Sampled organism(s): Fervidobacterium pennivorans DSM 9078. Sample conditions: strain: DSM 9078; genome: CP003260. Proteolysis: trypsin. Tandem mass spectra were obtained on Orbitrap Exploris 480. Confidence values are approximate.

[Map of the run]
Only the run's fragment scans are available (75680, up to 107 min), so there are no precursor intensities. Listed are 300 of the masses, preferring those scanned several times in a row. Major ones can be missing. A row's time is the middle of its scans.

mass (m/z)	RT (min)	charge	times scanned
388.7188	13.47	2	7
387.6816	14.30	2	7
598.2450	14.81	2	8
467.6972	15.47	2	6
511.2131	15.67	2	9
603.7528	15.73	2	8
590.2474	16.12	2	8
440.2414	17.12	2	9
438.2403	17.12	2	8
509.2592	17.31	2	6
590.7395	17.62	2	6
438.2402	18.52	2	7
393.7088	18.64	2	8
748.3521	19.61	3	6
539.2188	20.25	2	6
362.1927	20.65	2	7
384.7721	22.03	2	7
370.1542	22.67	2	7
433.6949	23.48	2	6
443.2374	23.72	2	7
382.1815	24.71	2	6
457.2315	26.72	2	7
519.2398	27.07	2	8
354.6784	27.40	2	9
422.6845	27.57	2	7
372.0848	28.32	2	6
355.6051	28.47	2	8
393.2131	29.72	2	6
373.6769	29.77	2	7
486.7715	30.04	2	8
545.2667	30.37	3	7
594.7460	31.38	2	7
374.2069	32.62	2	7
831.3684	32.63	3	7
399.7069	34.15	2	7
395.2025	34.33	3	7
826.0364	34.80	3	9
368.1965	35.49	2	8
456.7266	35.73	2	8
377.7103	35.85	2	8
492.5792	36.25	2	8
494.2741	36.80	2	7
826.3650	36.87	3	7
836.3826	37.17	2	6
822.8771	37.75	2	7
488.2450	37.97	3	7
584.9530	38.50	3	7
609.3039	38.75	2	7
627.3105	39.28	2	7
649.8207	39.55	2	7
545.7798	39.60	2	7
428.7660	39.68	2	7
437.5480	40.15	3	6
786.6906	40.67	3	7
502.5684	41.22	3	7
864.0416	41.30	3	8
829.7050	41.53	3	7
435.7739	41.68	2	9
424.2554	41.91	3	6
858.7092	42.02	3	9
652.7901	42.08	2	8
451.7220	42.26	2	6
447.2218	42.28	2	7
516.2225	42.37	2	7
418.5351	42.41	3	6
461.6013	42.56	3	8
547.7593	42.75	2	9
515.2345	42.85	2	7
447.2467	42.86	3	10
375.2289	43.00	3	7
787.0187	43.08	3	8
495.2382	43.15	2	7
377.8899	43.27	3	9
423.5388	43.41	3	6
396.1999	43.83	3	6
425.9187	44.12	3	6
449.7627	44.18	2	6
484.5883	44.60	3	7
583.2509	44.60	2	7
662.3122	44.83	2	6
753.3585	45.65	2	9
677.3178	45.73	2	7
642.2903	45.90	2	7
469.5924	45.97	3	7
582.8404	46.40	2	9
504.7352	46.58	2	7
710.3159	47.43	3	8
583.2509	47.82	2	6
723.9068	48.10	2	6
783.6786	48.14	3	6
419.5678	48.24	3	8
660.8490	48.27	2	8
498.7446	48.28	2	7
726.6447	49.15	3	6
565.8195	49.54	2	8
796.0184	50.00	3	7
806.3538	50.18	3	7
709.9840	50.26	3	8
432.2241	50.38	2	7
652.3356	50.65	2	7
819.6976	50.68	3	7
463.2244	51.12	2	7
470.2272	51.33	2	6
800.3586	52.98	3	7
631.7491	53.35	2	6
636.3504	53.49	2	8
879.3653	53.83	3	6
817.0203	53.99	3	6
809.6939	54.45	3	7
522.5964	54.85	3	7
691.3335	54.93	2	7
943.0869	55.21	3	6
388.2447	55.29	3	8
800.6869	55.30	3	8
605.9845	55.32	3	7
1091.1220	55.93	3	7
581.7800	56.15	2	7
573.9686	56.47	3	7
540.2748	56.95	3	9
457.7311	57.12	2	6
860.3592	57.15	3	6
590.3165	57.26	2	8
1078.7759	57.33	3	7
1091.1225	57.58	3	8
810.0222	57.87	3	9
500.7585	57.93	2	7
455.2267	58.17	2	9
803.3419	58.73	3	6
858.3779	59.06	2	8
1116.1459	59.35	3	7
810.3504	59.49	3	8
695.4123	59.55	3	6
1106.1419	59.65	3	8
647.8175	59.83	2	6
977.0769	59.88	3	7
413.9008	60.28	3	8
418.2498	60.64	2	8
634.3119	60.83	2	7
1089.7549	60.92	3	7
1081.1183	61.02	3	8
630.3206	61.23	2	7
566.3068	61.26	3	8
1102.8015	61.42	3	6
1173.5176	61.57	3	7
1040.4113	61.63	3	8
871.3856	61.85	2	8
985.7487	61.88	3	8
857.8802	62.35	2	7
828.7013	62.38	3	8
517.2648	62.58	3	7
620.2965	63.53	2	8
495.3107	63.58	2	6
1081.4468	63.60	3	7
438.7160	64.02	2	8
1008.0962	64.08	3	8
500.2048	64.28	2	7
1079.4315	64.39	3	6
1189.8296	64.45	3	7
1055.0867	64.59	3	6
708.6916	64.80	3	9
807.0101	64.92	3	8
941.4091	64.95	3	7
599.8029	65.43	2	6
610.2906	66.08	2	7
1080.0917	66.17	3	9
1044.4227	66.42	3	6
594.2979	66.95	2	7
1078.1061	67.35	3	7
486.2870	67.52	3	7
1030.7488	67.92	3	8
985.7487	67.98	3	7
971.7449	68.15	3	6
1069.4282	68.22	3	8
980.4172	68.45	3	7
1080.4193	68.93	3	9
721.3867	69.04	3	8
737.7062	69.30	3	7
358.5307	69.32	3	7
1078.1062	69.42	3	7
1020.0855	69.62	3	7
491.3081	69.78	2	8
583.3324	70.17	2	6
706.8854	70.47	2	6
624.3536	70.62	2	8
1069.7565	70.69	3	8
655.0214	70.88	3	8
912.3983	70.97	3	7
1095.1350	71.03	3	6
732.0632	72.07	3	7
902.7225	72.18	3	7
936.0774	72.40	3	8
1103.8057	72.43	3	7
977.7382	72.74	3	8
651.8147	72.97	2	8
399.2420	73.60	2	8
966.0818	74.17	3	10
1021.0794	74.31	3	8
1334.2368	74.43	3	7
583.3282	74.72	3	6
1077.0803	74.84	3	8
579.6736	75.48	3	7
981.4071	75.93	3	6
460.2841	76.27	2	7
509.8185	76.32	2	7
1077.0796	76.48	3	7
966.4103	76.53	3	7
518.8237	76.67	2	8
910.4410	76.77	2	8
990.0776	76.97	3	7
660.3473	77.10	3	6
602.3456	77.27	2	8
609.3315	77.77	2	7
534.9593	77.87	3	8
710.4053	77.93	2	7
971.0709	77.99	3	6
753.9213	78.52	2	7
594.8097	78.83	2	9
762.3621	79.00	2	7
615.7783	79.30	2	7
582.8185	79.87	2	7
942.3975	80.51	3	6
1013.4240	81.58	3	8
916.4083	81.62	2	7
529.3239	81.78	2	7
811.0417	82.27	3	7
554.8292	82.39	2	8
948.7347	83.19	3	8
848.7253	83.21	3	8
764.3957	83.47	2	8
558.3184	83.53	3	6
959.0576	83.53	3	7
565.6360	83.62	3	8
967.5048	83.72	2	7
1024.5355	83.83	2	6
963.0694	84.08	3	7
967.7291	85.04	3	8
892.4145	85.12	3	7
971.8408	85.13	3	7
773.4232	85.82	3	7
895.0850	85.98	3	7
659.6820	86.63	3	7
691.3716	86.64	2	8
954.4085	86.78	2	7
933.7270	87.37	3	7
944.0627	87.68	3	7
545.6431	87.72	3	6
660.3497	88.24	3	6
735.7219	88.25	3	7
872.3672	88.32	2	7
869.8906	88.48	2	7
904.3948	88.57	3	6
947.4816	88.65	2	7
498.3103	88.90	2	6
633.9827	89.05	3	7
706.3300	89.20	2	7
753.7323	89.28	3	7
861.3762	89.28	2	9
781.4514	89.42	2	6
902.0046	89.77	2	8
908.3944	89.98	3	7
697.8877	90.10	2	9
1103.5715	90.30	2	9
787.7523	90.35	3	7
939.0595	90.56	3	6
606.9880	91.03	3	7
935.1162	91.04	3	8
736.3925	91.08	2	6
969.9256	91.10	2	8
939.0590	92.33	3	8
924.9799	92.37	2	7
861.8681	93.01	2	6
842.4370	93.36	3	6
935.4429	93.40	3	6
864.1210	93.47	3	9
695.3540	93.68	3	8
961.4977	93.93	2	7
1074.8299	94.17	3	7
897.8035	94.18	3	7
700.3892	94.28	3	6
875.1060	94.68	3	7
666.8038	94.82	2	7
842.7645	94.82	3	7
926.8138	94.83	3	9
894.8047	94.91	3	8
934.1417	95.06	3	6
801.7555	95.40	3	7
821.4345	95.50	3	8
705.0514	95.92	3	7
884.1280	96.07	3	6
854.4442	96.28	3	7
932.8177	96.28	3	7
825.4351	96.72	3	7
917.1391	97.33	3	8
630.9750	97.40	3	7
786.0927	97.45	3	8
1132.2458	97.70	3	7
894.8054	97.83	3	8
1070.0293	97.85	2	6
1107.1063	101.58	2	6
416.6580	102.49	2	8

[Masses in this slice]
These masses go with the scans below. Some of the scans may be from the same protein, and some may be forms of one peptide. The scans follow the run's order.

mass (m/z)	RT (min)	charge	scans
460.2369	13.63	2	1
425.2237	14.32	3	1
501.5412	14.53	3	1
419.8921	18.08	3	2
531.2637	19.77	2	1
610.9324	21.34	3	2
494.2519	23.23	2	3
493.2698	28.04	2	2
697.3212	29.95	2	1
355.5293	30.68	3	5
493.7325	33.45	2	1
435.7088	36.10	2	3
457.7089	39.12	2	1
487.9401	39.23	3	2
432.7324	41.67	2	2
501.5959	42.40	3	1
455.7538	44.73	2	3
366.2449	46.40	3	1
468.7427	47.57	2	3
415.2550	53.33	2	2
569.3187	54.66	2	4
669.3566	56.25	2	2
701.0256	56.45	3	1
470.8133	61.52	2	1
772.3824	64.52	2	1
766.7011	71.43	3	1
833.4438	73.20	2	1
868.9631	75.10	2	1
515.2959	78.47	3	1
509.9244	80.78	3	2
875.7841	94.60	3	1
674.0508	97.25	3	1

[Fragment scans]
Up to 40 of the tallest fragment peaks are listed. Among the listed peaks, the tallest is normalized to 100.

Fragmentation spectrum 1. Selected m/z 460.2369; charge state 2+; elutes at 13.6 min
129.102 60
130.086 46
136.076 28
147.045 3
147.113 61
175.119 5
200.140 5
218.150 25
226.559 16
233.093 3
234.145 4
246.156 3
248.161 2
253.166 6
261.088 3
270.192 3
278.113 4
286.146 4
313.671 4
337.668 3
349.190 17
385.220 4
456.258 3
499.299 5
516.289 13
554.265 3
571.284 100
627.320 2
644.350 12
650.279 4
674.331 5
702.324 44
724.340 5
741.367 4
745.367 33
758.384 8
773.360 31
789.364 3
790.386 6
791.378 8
What each peak is:
y1-H2O: 129.10
y1-NH3: 130.09
y1: 147.11
y2-H2O: 200.14
y2: 218.15
b2-NH3: 253.17
b2: 270.19
b5++: 286.15
y3: 349.19
b3: 385.22
b4: 456.26
b5: 571.28
y6: 650.28
a6: 674.33
b6: 702.32
a7: 745.37
b7: 773.36
y7-NH3: 789.36
Peptide call: IRDADMAK
Est. probability: 99%

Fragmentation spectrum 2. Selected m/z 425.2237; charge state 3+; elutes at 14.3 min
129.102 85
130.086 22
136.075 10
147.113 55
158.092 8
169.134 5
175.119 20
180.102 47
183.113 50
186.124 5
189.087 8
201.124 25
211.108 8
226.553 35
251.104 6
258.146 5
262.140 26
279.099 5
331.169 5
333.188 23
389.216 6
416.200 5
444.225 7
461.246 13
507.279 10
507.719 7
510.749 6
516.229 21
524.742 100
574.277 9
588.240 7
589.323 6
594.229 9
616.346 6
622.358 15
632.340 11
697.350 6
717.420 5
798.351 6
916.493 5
What each peak is:
y1-H2O: 129.10
y1-NH3: 130.09
y1: 147.11
y2-NH3: 258.15
y3: 389.22
y9++: 507.28
y5: 616.35
y8: 916.49
Peptide call: IM[Oxidation]PDGKNINQK
Est. probability: 99%

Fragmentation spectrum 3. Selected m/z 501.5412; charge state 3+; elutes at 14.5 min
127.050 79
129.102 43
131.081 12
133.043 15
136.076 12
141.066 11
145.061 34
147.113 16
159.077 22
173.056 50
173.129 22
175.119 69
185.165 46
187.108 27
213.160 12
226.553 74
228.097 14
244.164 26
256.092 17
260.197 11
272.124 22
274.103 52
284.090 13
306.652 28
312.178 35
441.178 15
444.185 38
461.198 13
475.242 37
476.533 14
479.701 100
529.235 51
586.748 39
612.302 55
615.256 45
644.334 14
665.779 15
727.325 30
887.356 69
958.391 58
What each peak is:
TG-CO internal: 131.08
immonium C(cam): 133.04
immonium Y: 136.08
TG-H2O internal: 141.07
a2: 145.06
TG internal: 159.08
b2: 173.06
y1: 175.12
b3-H2O: 256.09
GDV internal: 272.12
b3: 274.10
y4++: 306.65
y2: 312.18
y6++: 444.19
y3: 475.24
y7++: 479.70
y8++: 529.24
y9++: 586.75
y4: 612.30
y10++: 615.26
y11++: 665.78
y5: 727.33
y6: 887.36
y7: 958.39
Peptide call: GDTGDVAC[Carbamidomethyl]DHYHR
Est. probability: 99%

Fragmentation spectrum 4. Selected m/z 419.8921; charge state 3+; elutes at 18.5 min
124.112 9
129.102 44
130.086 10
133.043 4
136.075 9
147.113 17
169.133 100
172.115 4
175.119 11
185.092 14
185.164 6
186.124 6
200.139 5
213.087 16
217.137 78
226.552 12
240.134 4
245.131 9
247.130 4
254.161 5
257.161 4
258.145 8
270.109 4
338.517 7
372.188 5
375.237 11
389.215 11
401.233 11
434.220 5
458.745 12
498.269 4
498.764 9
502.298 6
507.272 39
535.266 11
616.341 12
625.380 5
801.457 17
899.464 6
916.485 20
Relative to scan 2, the neutral mass is about 15.99 Da lighter. The peaks in common include that scan's y1, y3, y5, y8 and y9++.
What each peak is:
y1-H2O: 129.10
y1-NH3: 130.09
y1: 147.11
PD-CO internal: 185.09
GK internal: 186.12
PD internal: 213.09
a2: 217.14
b2: 245.13
y2-H2O: 257.16
y2-NH3: 258.15
PDG internal: 270.11
y9+++: 338.52
y3-NH3: 372.19
y3: 389.22
y7++: 401.23
y8++: 458.75
y9-H2O++: 498.27
y9-NH3++: 498.76
y4: 502.30
y9++: 507.27
y5: 616.34
y7: 801.46
y8-NH3: 899.46
y8: 916.49
Peptide call: IMPDGKNINQK
Est. probability: 99%

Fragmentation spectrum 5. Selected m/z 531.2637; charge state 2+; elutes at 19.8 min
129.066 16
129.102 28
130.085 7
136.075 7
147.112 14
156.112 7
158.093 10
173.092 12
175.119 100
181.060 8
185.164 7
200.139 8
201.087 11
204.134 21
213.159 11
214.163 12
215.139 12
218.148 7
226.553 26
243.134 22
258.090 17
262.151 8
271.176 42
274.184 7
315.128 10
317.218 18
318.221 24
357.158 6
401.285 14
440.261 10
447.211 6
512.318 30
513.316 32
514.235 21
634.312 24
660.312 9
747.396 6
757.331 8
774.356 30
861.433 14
What each peak is:
y1-NH3: 158.09
a2: 173.09
y1: 175.12
b2: 201.09
y2: 262.15
b3: 315.13
y6: 634.31
y7: 747.40
y8: 861.43
Peptide call: AENLTAAESR
Est. probability: 99%

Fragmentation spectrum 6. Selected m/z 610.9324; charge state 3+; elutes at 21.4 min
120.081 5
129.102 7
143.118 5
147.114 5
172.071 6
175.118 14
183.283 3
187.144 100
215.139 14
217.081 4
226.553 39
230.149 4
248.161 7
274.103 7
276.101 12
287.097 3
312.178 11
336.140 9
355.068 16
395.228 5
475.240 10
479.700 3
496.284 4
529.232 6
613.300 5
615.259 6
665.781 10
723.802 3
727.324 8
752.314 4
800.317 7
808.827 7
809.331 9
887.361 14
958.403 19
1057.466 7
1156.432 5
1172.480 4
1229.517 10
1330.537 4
Relative to scan 3, this peptide measures about 328.17 Da heavier. The peaks in common include that scan's y3, y5, y6, y7, y7++, y8++, y10++ and y11++.
What each peak is:
NG internal: 172.07
y1: 175.12
a2: 187.14
b2: 215.14
DT internal: 217.08
GDT internal: 274.10
NGD internal: 287.10
y2: 312.18
y3: 475.24
y7++: 479.70
y8++: 529.23
y10++: 615.26
y11++: 665.78
y5: 727.32
y14-NH3++: 800.32
y14++: 808.83
y14++ isotope: 809.33
y6: 887.36
y7: 958.40
y8: 1057.47
y9: 1172.48
y10: 1229.52
Peptide call: TLNGDTGDVAC[Carbamidomethyl]DHYHR
Est. probability: 99%

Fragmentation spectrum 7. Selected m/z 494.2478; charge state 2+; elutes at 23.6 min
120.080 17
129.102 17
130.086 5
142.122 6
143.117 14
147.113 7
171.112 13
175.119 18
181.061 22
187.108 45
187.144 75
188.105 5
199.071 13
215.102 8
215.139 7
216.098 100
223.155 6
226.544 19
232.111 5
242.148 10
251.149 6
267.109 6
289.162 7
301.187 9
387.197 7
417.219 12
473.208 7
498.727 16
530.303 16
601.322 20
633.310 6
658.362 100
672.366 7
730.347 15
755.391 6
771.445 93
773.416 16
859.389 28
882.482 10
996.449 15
What each peak is:
immonium F: 120.08
y1-H2O: 129.10
y1-NH3: 130.09
y1: 147.11
a2: 187.11
b2: 215.10
y3: 301.19
y7++: 387.20
y7-H2O: 755.39
Peptide call: DVFSHTPGK
Est. probability: 40%
Runners-up: another sequence or form, 60%

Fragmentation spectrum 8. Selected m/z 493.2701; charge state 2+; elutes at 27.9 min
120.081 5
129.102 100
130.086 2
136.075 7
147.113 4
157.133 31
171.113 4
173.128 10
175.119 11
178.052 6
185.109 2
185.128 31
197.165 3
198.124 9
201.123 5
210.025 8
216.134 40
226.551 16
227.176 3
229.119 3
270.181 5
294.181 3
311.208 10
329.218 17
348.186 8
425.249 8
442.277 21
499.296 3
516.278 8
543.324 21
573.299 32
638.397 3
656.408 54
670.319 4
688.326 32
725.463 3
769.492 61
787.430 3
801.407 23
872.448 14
What each peak is:
y1-H2O: 129.10
y1-NH3: 130.09
y1: 147.11
a2: 157.13
b2: 185.13
y4: 348.19
y6: 516.28
y7: 573.30
y8-H2O: 670.32
y8: 688.33
y9: 801.41
y10: 872.45
Peptide call: IAIDGPAGSGK
Est. probability: 99%

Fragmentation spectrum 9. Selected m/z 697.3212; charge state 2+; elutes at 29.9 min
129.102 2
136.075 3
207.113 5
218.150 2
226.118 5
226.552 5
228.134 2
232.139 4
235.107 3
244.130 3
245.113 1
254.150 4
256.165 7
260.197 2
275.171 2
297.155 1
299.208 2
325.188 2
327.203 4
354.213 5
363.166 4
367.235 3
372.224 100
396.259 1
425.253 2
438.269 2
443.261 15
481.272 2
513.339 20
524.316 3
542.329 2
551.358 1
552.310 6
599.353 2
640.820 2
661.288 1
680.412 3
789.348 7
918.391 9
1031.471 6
What each peak is:
immonium Y: 136.08
a2: 207.11
y2: 232.14
b2: 235.11
b3: 363.17
y6: 661.29
y8: 789.35
y9: 918.39
y10: 1031.47
Peptide call: AYQIEGAANEDGR
Est. probability: 99%

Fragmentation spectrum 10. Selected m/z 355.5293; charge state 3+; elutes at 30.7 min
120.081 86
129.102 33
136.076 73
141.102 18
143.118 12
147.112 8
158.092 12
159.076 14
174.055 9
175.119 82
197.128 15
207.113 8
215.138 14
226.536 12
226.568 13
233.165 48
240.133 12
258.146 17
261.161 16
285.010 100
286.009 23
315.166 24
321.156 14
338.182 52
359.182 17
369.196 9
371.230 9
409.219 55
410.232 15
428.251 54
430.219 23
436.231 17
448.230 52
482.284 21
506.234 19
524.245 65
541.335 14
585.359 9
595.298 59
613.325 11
What each peak is:
immonium Y: 136.08
y1-NH3: 158.09
y1: 175.12
b2-H2O: 240.13
b2: 258.15
y2-NH3: 321.16
y2: 338.18
b3: 371.23
y3: 409.22
b4: 428.25
y4-H2O: 506.23
y4: 524.25
b5: 541.34
Peptide call: KEIGLDAYR
Est. probability: 99%

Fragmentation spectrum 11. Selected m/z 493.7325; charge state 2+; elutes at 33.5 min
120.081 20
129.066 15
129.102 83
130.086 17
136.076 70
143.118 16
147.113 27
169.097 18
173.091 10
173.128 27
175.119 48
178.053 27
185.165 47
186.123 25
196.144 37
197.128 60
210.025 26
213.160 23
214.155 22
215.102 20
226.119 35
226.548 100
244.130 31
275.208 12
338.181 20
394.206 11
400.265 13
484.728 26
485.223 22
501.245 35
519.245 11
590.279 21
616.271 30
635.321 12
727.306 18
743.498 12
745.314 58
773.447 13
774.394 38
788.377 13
What each peak is:
immonium Y: 136.08
y1: 175.12
a2: 214.16
y2: 338.18
precursor-H2O++: 484.73
precursor-NH3++: 485.22
y3: 501.25
y4: 616.27
y5-H2O: 727.31
y5: 745.31
Peptide call: QIEDYYR
Est. probability: 99%

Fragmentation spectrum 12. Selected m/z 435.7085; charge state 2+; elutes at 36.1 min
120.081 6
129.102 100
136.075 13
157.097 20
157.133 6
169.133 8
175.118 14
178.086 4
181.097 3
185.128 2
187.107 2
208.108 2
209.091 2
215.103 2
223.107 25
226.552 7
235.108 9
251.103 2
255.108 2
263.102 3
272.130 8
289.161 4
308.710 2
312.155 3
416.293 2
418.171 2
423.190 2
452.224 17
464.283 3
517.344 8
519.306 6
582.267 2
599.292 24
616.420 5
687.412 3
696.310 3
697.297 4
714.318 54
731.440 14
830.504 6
What each peak is:
immonium F: 120.08
a2: 129.10
immonium Y: 136.08
b2: 157.10
y1: 175.12
VD-CO internal: 187.11
VD internal: 215.10
DF-CO internal: 235.11
DF internal: 263.10
y2: 289.16
y3: 452.22
y4: 599.29
y5-NH3: 697.30
y5: 714.32
Peptide call: GVDFYNR
Est. probability: 99%

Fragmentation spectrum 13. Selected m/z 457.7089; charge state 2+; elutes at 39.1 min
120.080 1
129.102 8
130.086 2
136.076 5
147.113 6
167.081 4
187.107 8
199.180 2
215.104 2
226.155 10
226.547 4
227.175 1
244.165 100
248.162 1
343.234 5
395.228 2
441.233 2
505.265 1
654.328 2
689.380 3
What each peak is:
immonium F: 120.08
y1-H2O: 129.10
y1-NH3: 130.09
y1: 147.11
y2: 248.16
y3: 395.23
y5: 654.33
Peptide call: EMMQFTK
Est. probability: 90%

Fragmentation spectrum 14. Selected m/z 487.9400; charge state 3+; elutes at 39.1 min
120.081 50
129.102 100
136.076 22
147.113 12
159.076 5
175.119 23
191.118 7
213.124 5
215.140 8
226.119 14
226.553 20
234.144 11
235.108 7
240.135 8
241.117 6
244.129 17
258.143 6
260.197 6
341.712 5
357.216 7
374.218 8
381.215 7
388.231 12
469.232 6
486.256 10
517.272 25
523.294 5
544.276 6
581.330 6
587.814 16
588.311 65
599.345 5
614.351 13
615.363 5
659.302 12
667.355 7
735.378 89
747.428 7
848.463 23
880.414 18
What each peak is:
immonium F: 120.08
y1-H2O: 129.10
y1: 147.11
y11++: 667.36
Peptide call: KLENEAFEVVRK
Est. probability: 55%
Runners-up: another sequence or form, 45%

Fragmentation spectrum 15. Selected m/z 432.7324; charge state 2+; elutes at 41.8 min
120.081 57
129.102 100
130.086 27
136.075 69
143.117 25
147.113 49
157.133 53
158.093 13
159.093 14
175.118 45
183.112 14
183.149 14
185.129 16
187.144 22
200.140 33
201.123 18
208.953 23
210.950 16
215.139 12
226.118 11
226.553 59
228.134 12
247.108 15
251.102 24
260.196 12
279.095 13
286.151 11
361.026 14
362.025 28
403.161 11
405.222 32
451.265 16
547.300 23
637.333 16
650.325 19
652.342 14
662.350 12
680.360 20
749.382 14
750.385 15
What each peak is: none made
Peptide call: no reliable match

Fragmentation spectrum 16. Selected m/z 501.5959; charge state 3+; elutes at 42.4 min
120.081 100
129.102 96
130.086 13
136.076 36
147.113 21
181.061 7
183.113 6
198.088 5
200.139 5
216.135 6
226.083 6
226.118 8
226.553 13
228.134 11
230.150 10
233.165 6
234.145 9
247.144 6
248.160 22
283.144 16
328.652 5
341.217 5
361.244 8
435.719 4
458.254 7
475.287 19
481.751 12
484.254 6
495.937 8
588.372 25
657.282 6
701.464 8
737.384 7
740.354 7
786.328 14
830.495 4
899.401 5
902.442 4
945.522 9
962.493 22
What each peak is:
immonium F: 120.08
y1-H2O: 129.10
y1-NH3: 130.09
immonium Y: 136.08
y1: 147.11
y2-H2O: 216.14
PQ internal: 226.12
TK internal: 230.15
y2: 234.15
a2: 283.14
y9++: 481.75
y7: 737.38
y9: 962.49
Peptide call: FYTKPQFADAVSK picked at isotope +1
Est. probability: 85%
Runners-up: another sequence or form, 15%

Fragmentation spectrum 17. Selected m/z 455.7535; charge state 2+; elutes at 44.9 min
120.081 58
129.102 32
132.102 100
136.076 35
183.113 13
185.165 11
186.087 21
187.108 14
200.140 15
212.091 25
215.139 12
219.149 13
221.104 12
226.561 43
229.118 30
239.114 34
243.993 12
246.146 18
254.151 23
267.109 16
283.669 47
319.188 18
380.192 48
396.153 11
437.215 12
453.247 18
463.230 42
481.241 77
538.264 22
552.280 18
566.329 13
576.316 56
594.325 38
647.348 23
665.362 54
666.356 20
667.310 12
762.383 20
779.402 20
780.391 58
What each peak is:
y1: 132.10
AN internal: 186.09
a2: 215.14
HT-H2O internal: 221.10
y2-NH3: 229.12
HT internal: 239.11
y2: 246.15
EH internal: 267.11
b3: 380.19
a4: 453.25
b4-H2O: 463.23
b4: 481.24
a5: 566.33
b5-H2O: 576.32
b5: 594.33
b6-H2O: 647.35
b6: 665.36
b7-NH3: 762.38
b7: 779.40
y7-NH3: 780.39
Peptide call: LEHTIANL
Est. probability: 99%

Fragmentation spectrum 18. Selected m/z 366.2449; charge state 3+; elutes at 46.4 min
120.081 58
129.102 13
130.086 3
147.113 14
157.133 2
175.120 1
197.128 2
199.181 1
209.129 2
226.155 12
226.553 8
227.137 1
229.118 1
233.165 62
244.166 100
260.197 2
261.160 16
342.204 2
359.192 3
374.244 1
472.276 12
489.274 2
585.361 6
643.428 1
What each peak is:
y1: 175.12
y6: 643.43
Peptide call: QLLVAGVIKR
Est. probability: 60%
Runners-up: another sequence or form, 40%

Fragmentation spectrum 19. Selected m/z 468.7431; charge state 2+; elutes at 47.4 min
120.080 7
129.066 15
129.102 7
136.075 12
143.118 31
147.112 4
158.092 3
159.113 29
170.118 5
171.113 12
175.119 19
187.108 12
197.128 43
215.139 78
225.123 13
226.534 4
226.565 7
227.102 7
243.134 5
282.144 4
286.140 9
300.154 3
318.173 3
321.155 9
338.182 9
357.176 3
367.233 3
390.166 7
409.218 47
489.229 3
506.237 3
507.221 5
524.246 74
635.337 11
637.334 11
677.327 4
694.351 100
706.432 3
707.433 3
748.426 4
Against scan 10, the neutral mass is about 128.09 Da lighter. Recurring here: that scan's y1, y2, y3 and y4. Moved by the same mass: that scan's b3 to 243.13 (b2 here), b4 to 300.15 (b3 here).
What each peak is:
immonium Y: 136.08
IG-CO internal: 143.12
y1-NH3: 158.09
IG internal: 171.11
y1: 175.12
a2: 215.14
b2-H2O: 225.12
b2: 243.13
b3-H2O: 282.14
GLD internal: 286.14
b3: 300.15
y2-NH3: 321.16
y2: 338.18
GLDA internal: 357.18
y3: 409.22
y4-H2O: 506.24
y4-NH3: 507.22
y4: 524.25
y5: 637.33
y6-NH3: 677.33
y6: 694.35
Peptide call: EIGLDAYR
Est. probability: 99%

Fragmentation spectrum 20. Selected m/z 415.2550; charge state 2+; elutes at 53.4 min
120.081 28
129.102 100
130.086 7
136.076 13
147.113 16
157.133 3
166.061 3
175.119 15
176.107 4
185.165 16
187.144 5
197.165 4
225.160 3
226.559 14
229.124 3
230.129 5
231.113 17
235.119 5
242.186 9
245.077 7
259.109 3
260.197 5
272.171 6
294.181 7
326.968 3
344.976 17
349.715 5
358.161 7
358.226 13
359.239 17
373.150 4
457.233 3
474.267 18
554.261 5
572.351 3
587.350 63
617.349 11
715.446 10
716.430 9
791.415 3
What each peak is:
y1-H2O: 129.10
y1-NH3: 130.09
y1: 147.11
a2: 185.17
y2-H2O: 242.19
y2: 260.20
b4: 457.23
y5: 617.35
y6: 716.43
Peptide call: LVDELLK
Est. probability: 90%

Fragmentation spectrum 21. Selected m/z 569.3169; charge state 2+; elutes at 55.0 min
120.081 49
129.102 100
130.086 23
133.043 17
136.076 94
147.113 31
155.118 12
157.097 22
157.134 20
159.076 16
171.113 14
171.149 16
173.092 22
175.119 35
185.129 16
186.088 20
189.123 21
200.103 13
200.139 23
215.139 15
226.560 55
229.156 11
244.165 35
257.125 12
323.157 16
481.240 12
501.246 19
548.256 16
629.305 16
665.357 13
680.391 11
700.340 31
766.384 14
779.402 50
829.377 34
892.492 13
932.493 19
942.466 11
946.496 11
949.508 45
Compared with scan 17, this peptide measures about 227.13 Da heavier. The peaks in common include scan 17's b4, b6 and b7.
What each peak is:
y2-H2O: 171.11
y2: 189.12
a2: 215.14
b4: 481.24
b6: 665.36
b7: 779.40
b8: 892.49
b9: 949.51
Peptide call: LEHTIANLGVA
Est. probability: 99%

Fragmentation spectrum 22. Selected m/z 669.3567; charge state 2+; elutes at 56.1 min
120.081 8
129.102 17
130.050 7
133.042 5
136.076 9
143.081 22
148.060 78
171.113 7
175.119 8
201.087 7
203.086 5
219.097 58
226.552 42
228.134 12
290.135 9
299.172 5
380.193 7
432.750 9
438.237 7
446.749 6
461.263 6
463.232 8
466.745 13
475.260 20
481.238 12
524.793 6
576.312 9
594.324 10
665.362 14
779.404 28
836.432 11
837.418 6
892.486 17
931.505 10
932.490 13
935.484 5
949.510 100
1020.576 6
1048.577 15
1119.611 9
Against scan 21, the neutral mass is about 200.08 Da heavier. Shared peaks include that scan's b4, b6, b7, b8 and b9.
What each peak is:
y1-H2O: 130.05
AA internal: 143.08
y1: 148.06
LG internal: 171.11
y2-H2O: 201.09
y2: 219.10
NL internal: 228.13
y3: 290.14
IAN internal: 299.17
b3: 380.19
b8-NH3++: 438.24
b8++: 446.75
b4-H2O: 463.23
b9-NH3++: 466.75
b9++: 475.26
b4: 481.24
b10++: 524.79
b5-H2O: 576.31
b5: 594.32
b6: 665.36
b7: 779.40
b8: 892.49
b9-H2O: 931.51
b9-NH3: 932.49
b9: 949.51
a10: 1020.58
b10: 1048.58
b11: 1119.61
Peptide call: LEHTIANLGVAAE
Est. probability: 99%

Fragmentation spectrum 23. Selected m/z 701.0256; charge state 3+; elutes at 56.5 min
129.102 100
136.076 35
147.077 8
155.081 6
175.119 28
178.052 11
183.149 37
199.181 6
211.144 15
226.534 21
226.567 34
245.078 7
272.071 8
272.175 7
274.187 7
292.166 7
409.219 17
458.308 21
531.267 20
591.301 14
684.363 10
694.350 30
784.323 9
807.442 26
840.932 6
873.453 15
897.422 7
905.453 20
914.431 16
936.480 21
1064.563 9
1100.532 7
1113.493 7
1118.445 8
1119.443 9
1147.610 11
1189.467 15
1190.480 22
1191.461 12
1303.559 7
Compared with scan 19, the neutral mass is about 1164.58 Da heavier. The peaks in common include scan 19's y1, y3 and y6.
What each peak is:
immonium Y: 136.08
y1: 175.12
b2: 292.17
y3: 409.22
y6: 694.35
y7: 807.44
y14++: 840.93
b15-H2O++: 873.45
y15++: 905.45
y8: 936.48
y9: 1064.56
y10-CH4SO: 1147.61
Peptide call: YKEDIQLM[Oxidation]KEIGLDAYR
Est. probability: 99%

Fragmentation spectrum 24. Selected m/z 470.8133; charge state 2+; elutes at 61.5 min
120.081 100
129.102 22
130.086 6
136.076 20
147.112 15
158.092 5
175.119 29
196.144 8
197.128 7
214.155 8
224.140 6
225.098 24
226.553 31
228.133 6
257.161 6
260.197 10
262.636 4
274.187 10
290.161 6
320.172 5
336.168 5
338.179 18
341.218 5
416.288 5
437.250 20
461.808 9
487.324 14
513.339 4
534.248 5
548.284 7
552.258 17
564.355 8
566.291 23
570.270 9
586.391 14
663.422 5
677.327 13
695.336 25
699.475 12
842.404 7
What each peak is:
y1-H2O: 129.10
y1-NH3: 130.09
y1: 147.11
a2: 214.16
b2-H2O: 224.14
VAG internal: 228.13
y2: 260.20
LVAG internal: 341.22
y4: 416.29
precursor-H2O++: 461.81
y5: 487.32
b6-H2O: 564.36
y6: 586.39
b7-H2O: 663.42
y7: 699.48
Peptide call: QLLVAGVIK
Est. probability: 99%
Likely co-fragmented peptide: HSLMTFEEYVR, charge 3, m/z 471.23; its peaks: y1 175.12, b2 225.10, y2 274.19, b3 338.18, y3 437.25, y4 566.29, b5 570.27, y5 695.34, y6 842.40

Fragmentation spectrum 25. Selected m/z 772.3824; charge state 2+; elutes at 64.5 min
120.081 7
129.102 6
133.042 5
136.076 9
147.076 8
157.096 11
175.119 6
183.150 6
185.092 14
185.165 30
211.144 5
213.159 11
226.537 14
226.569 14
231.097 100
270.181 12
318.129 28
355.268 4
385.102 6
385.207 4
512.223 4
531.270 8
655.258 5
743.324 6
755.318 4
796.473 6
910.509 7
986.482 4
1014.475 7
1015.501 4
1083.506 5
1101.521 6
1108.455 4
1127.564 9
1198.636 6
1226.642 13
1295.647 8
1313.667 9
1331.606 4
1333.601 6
What each peak is:
VG-CO internal: 129.10
immonium C(cam): 133.04
immonium Y: 136.08
VG internal: 157.10
SP internal: 185.09
a2: 185.17
b2: 213.16
y2: 231.10
b3: 270.18
y3: 318.13
b7: 796.47
b8: 910.51
b10: 1127.56
a11: 1198.64
b11: 1226.64
b12-H2O: 1295.65
b12: 1313.67
y12: 1331.61
Peptide call: IVGLYLHNC[Carbamidomethyl]GVSPD
Est. probability: 99%

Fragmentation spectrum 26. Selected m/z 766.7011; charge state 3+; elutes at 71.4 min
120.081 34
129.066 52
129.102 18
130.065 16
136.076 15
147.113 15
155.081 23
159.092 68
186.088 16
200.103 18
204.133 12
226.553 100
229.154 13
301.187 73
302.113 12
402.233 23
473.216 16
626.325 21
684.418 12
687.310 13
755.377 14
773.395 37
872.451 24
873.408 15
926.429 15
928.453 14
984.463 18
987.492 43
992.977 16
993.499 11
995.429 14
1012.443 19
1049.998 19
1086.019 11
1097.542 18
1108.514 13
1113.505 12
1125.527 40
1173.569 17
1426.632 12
What each peak is:
immonium F: 120.08
b2: 129.07
y1-H2O: 129.10
y1: 147.11
GP internal: 155.08
immonium W: 159.09
AN internal: 186.09
b3: 200.10
y2: 204.13
y3: 301.19
WD internal: 302.11
y4: 402.23
FSHT internal: 473.22
y6: 626.33
y7-H2O: 755.38
y7: 773.40
y17++: 928.45
y18-NH3++: 984.46
y9: 987.49
y18++: 992.98
b11: 1012.44
y19++: 1050.00
b12: 1125.53
y10: 1173.57
b14: 1426.63
Peptide call: GAANEDGRGPSIWDVFSHTPGK
Est. probability: 99%

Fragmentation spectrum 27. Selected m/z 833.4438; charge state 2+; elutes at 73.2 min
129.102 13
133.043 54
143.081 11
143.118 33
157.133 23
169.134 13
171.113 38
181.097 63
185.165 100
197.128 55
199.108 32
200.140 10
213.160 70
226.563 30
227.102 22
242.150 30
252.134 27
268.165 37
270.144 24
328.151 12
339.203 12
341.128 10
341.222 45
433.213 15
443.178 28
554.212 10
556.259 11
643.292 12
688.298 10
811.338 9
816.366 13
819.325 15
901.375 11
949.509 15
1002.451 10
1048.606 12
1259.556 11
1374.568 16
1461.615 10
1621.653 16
What each peak is:
b9: 949.51
Peptide call: LEHTIANLGVAAENLT
Est. probability: 55%
Runners-up: another sequence or form, 45%

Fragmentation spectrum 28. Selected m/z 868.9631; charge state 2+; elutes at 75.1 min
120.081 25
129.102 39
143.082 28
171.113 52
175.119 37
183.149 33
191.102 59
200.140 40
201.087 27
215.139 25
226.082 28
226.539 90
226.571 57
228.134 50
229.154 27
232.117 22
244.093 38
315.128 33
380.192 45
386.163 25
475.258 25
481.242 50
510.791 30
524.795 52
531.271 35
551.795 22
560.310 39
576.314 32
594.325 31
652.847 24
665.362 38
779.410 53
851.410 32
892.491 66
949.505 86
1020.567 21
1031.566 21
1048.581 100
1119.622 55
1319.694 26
Relative to scan 22, the neutral mass is about 399.21 Da heavier. The peaks in common include that scan's b6, b7, b8, b9, b9++, b10, b10++ and b11.
What each peak is:
AA internal: 143.08
LG internal: 171.11
y2: 191.10
NL-CO internal: 200.14
AE internal: 201.09
a2: 215.14
EN-H2O internal: 226.08
NL internal: 228.13
EN internal: 244.09
AEN internal: 315.13
b3: 380.19
b9++: 475.26
b4: 481.24
b10++: 524.80
b11-NH3++: 551.80
b11++: 560.31
b5-H2O: 576.31
b5: 594.33
b6: 665.36
b7: 779.41
b8: 892.49
b9: 949.51
b10-NH3: 1031.57
b10: 1048.58
b11: 1119.62
b13: 1319.69
Peptide call: LEHTIANLGVAAENLTA
Est. probability: 99%

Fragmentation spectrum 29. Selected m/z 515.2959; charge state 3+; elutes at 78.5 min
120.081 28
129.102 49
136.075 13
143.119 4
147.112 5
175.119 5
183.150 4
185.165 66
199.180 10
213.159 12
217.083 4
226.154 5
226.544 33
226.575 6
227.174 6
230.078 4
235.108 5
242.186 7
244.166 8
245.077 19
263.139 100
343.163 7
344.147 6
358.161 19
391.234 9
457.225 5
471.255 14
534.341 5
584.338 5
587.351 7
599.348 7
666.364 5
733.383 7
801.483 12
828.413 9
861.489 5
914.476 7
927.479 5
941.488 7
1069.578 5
What each peak is:
immonium F: 120.08
a2: 185.17
LL-CO internal: 199.18
b2: 213.16
DE-CO internal: 217.08
KP internal: 226.15
LL internal: 227.17
ND internal: 230.08
LK internal: 242.19
DE internal: 245.08
y2: 263.14
NDI internal: 343.16
VDE internal: 344.15
DEL internal: 358.16
y3: 391.23
b4: 457.23
LKND internal: 471.26
y11++: 666.36
y6: 733.38
y7: 861.49
Peptide call: LVDELLKNDIKPF
Est. probability: 99%

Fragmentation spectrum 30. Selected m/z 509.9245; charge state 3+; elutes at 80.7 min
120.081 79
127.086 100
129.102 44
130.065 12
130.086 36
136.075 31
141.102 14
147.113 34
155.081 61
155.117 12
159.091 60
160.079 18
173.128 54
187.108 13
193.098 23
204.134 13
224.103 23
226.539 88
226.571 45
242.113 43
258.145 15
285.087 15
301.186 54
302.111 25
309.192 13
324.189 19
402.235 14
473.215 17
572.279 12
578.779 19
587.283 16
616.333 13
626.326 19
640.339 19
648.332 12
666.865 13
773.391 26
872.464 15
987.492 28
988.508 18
Against scan 26, the neutral mass is about 770.33 Da lighter. Recurring here: that scan's y1, y2, y3, y4, y6, y7 and y9. Moved by the same mass: scan 26's b11 to 242.11 (b3 here).
What each peak is:
immonium F: 120.08
a2: 127.09
y1-H2O: 129.10
y1-NH3: 130.09
y1: 147.11
b2: 155.08
immonium W: 159.09
y2-NH3: 187.11
y2: 204.13
b3-H2O: 224.10
b3: 242.11
y3: 301.19
WD internal: 302.11
y4: 402.24
FSHT internal: 473.22
y10-NH3++: 578.78
y10++: 587.28
y6: 626.33
y7: 773.39
y8: 872.46
y9: 987.49
Peptide call: GPSIWDVFSHTPGK
Est. probability: 99%

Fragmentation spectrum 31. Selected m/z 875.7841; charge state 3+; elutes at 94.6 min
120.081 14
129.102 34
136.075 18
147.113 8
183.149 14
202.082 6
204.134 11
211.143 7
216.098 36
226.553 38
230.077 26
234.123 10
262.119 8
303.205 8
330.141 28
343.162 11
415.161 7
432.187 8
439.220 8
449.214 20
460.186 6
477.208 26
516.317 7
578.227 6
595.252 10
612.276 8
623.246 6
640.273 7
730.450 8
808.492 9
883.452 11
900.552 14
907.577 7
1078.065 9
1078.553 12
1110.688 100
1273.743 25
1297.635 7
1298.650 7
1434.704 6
What each peak is:
immonium F: 120.08
y1-H2O: 129.10
immonium Y: 136.08
y1: 147.11
a2: 202.08
b2: 230.08
b3: 343.16
y3: 439.22
y7: 883.45
y17++: 1078.07
y10: 1297.64
y11: 1434.70
Peptide call: NDIKPFVTLYHWDLPYALYEK
Est. probability: 90%
Likely co-fragmented peptide: TNNFYPLGLTLNVVGK, charge 2, m/z 875.48; its peaks: y2 204.13, b2 216.10, y3 303.21, b3 330.14, b4 477.21, y5 516.32, b5 640.27, y7 730.45, y9 900.55, y11 1110.69, y12 1273.74

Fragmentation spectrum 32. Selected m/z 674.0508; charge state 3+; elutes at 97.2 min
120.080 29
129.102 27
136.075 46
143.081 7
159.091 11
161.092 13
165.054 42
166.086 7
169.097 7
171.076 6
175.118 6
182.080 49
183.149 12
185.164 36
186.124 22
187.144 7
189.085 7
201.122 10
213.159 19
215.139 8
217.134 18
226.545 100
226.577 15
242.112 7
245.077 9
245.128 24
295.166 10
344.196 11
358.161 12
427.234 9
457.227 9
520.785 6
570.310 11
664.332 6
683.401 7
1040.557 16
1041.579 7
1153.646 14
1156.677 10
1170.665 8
What each peak is:
immonium F: 120.08
immonium Y: 136.08
y1: 182.08
a2: 185.16
b2: 213.16
y2: 295.17
PFV internal: 344.20
DEL internal: 358.16
b4: 457.23
b9++: 520.79
b5: 570.31
b6: 683.40
b9: 1040.56
b10: 1153.65
Peptide call: LVDELLKNDIKPFVTLY
Est. probability: 99%

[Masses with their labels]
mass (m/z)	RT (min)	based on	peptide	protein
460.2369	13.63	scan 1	IRDADMAK	Flagellin (H9UEF6)
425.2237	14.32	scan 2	IM[Oxidation]PDGKNINQK	Beta-glucosidase (H9U9K9)
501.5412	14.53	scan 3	GDTGDVAC[Carbamidomethyl]DHYHR	Beta-glucosidase (H9U9K9)
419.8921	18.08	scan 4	IMPDGKNINQK	Beta-glucosidase (H9U9K9)
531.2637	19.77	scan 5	AENLTAAESR	Flagellin (H9UEF6)
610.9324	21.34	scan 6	TLNGDTGDVAC[Carbamidomethyl]DHYHR	Beta-glucosidase (H9U9K9)
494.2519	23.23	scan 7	DVFSHTPGK (only a guess)	Beta-glucosidase (H9U9K9), if the peptide is right
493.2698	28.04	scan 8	IAIDGPAGSGK	cmk
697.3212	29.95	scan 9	AYQIEGAANEDGR	Beta-glucosidase (H9U9K9)
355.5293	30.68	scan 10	KEIGLDAYR	Beta-glucosidase (H9U9K9)
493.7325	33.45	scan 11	QIEDYYR	SMC-Scp complex subunit ScpB (A0A7V4NEV6)
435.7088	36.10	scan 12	GVDFYNR	Beta-glucosidase (H9U9K9)
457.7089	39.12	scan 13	EMMQFTK	Flagellin (H9UEF6)
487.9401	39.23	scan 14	KLENEAFEVVRK (uncertain)	SMC-Scp complex subunit ScpB (A0A7V4NEV6), if the peptide is right
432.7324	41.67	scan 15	not assigned	-
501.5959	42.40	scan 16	FYTKPQFADAVSK picked at isotope +1	SMC-Scp complex subunit ScpB (A0A7V4NEV6)
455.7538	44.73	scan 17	LEHTIANL	Flagellin (H9UEF6)
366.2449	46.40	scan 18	QLLVAGVIKR (uncertain)	SMC-Scp complex subunit ScpB (A0A7V4NEV6), if the peptide is right
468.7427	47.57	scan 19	EIGLDAYR	Beta-glucosidase (H9U9K9)
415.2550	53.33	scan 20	LVDELLK	Beta-glucosidase (H9U9K9)
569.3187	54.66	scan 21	LEHTIANLGVA	Flagellin (H9UEF6)
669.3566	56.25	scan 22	LEHTIANLGVAAE	Flagellin (H9UEF6)
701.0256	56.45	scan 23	YKEDIQLM[Oxidation]KEIGLDAYR	Beta-glucosidase (H9U9K9)
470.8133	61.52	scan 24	QLLVAGVIK	SMC-Scp complex subunit ScpB (A0A7V4NEV6)
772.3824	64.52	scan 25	IVGLYLHNC[Carbamidomethyl]GVSPD	cmk
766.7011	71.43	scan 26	GAANEDGRGPSIWDVFSHTPGK	Beta-glucosidase (H9U9K9)
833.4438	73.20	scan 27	LEHTIANLGVAAENLT (uncertain)	Flagellin (H9UEF6), if the peptide is right
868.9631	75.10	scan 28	LEHTIANLGVAAENLTA	Flagellin (H9UEF6)
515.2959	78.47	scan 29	LVDELLKNDIKPF	Beta-glucosidase (H9U9K9)
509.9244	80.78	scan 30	GPSIWDVFSHTPGK	Beta-glucosidase (H9U9K9)
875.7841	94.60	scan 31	NDIKPFVTLYHWDLPYALYEK	Beta-glucosidase (H9U9K9)
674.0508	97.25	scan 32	LVDELLKNDIKPFVTLY	Beta-glucosidase (H9U9K9)

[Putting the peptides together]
- Scans 1, 5, 13, 17, 21, 22 and 28: 7 peptides of Flagellin (Ferpe_1849, H9UEF6). These scans cover residues 326-361 of its 388 residues. Scan 27 may belong here too.
- Scans 2, 3, 4, 6, 9, 10, 12, 19, 20, 23, 26, 29, 30, 31 and 32: 14 peptides of Beta-glucosidase (Ferpe_0040, H9U9K9). These scans cover residues 19-78 and 86-131 of its 438 residues. Scan 7 may belong here too.
- Scans 8 and 25: 2 peptides of Cytidylate kinase (cmk, H9UEJ2). These scans cover residues 5-15 and 39-52 of its 226 residues.
- Scans 11, 16 and 24: 3 peptides of SMC-Scp complex subunit ScpB (ENT78_05290, A0A7V4NEV6). These scans cover residues 75-94 and 140-148 of its 243 residues. Scans 14 and 18 may belong here too.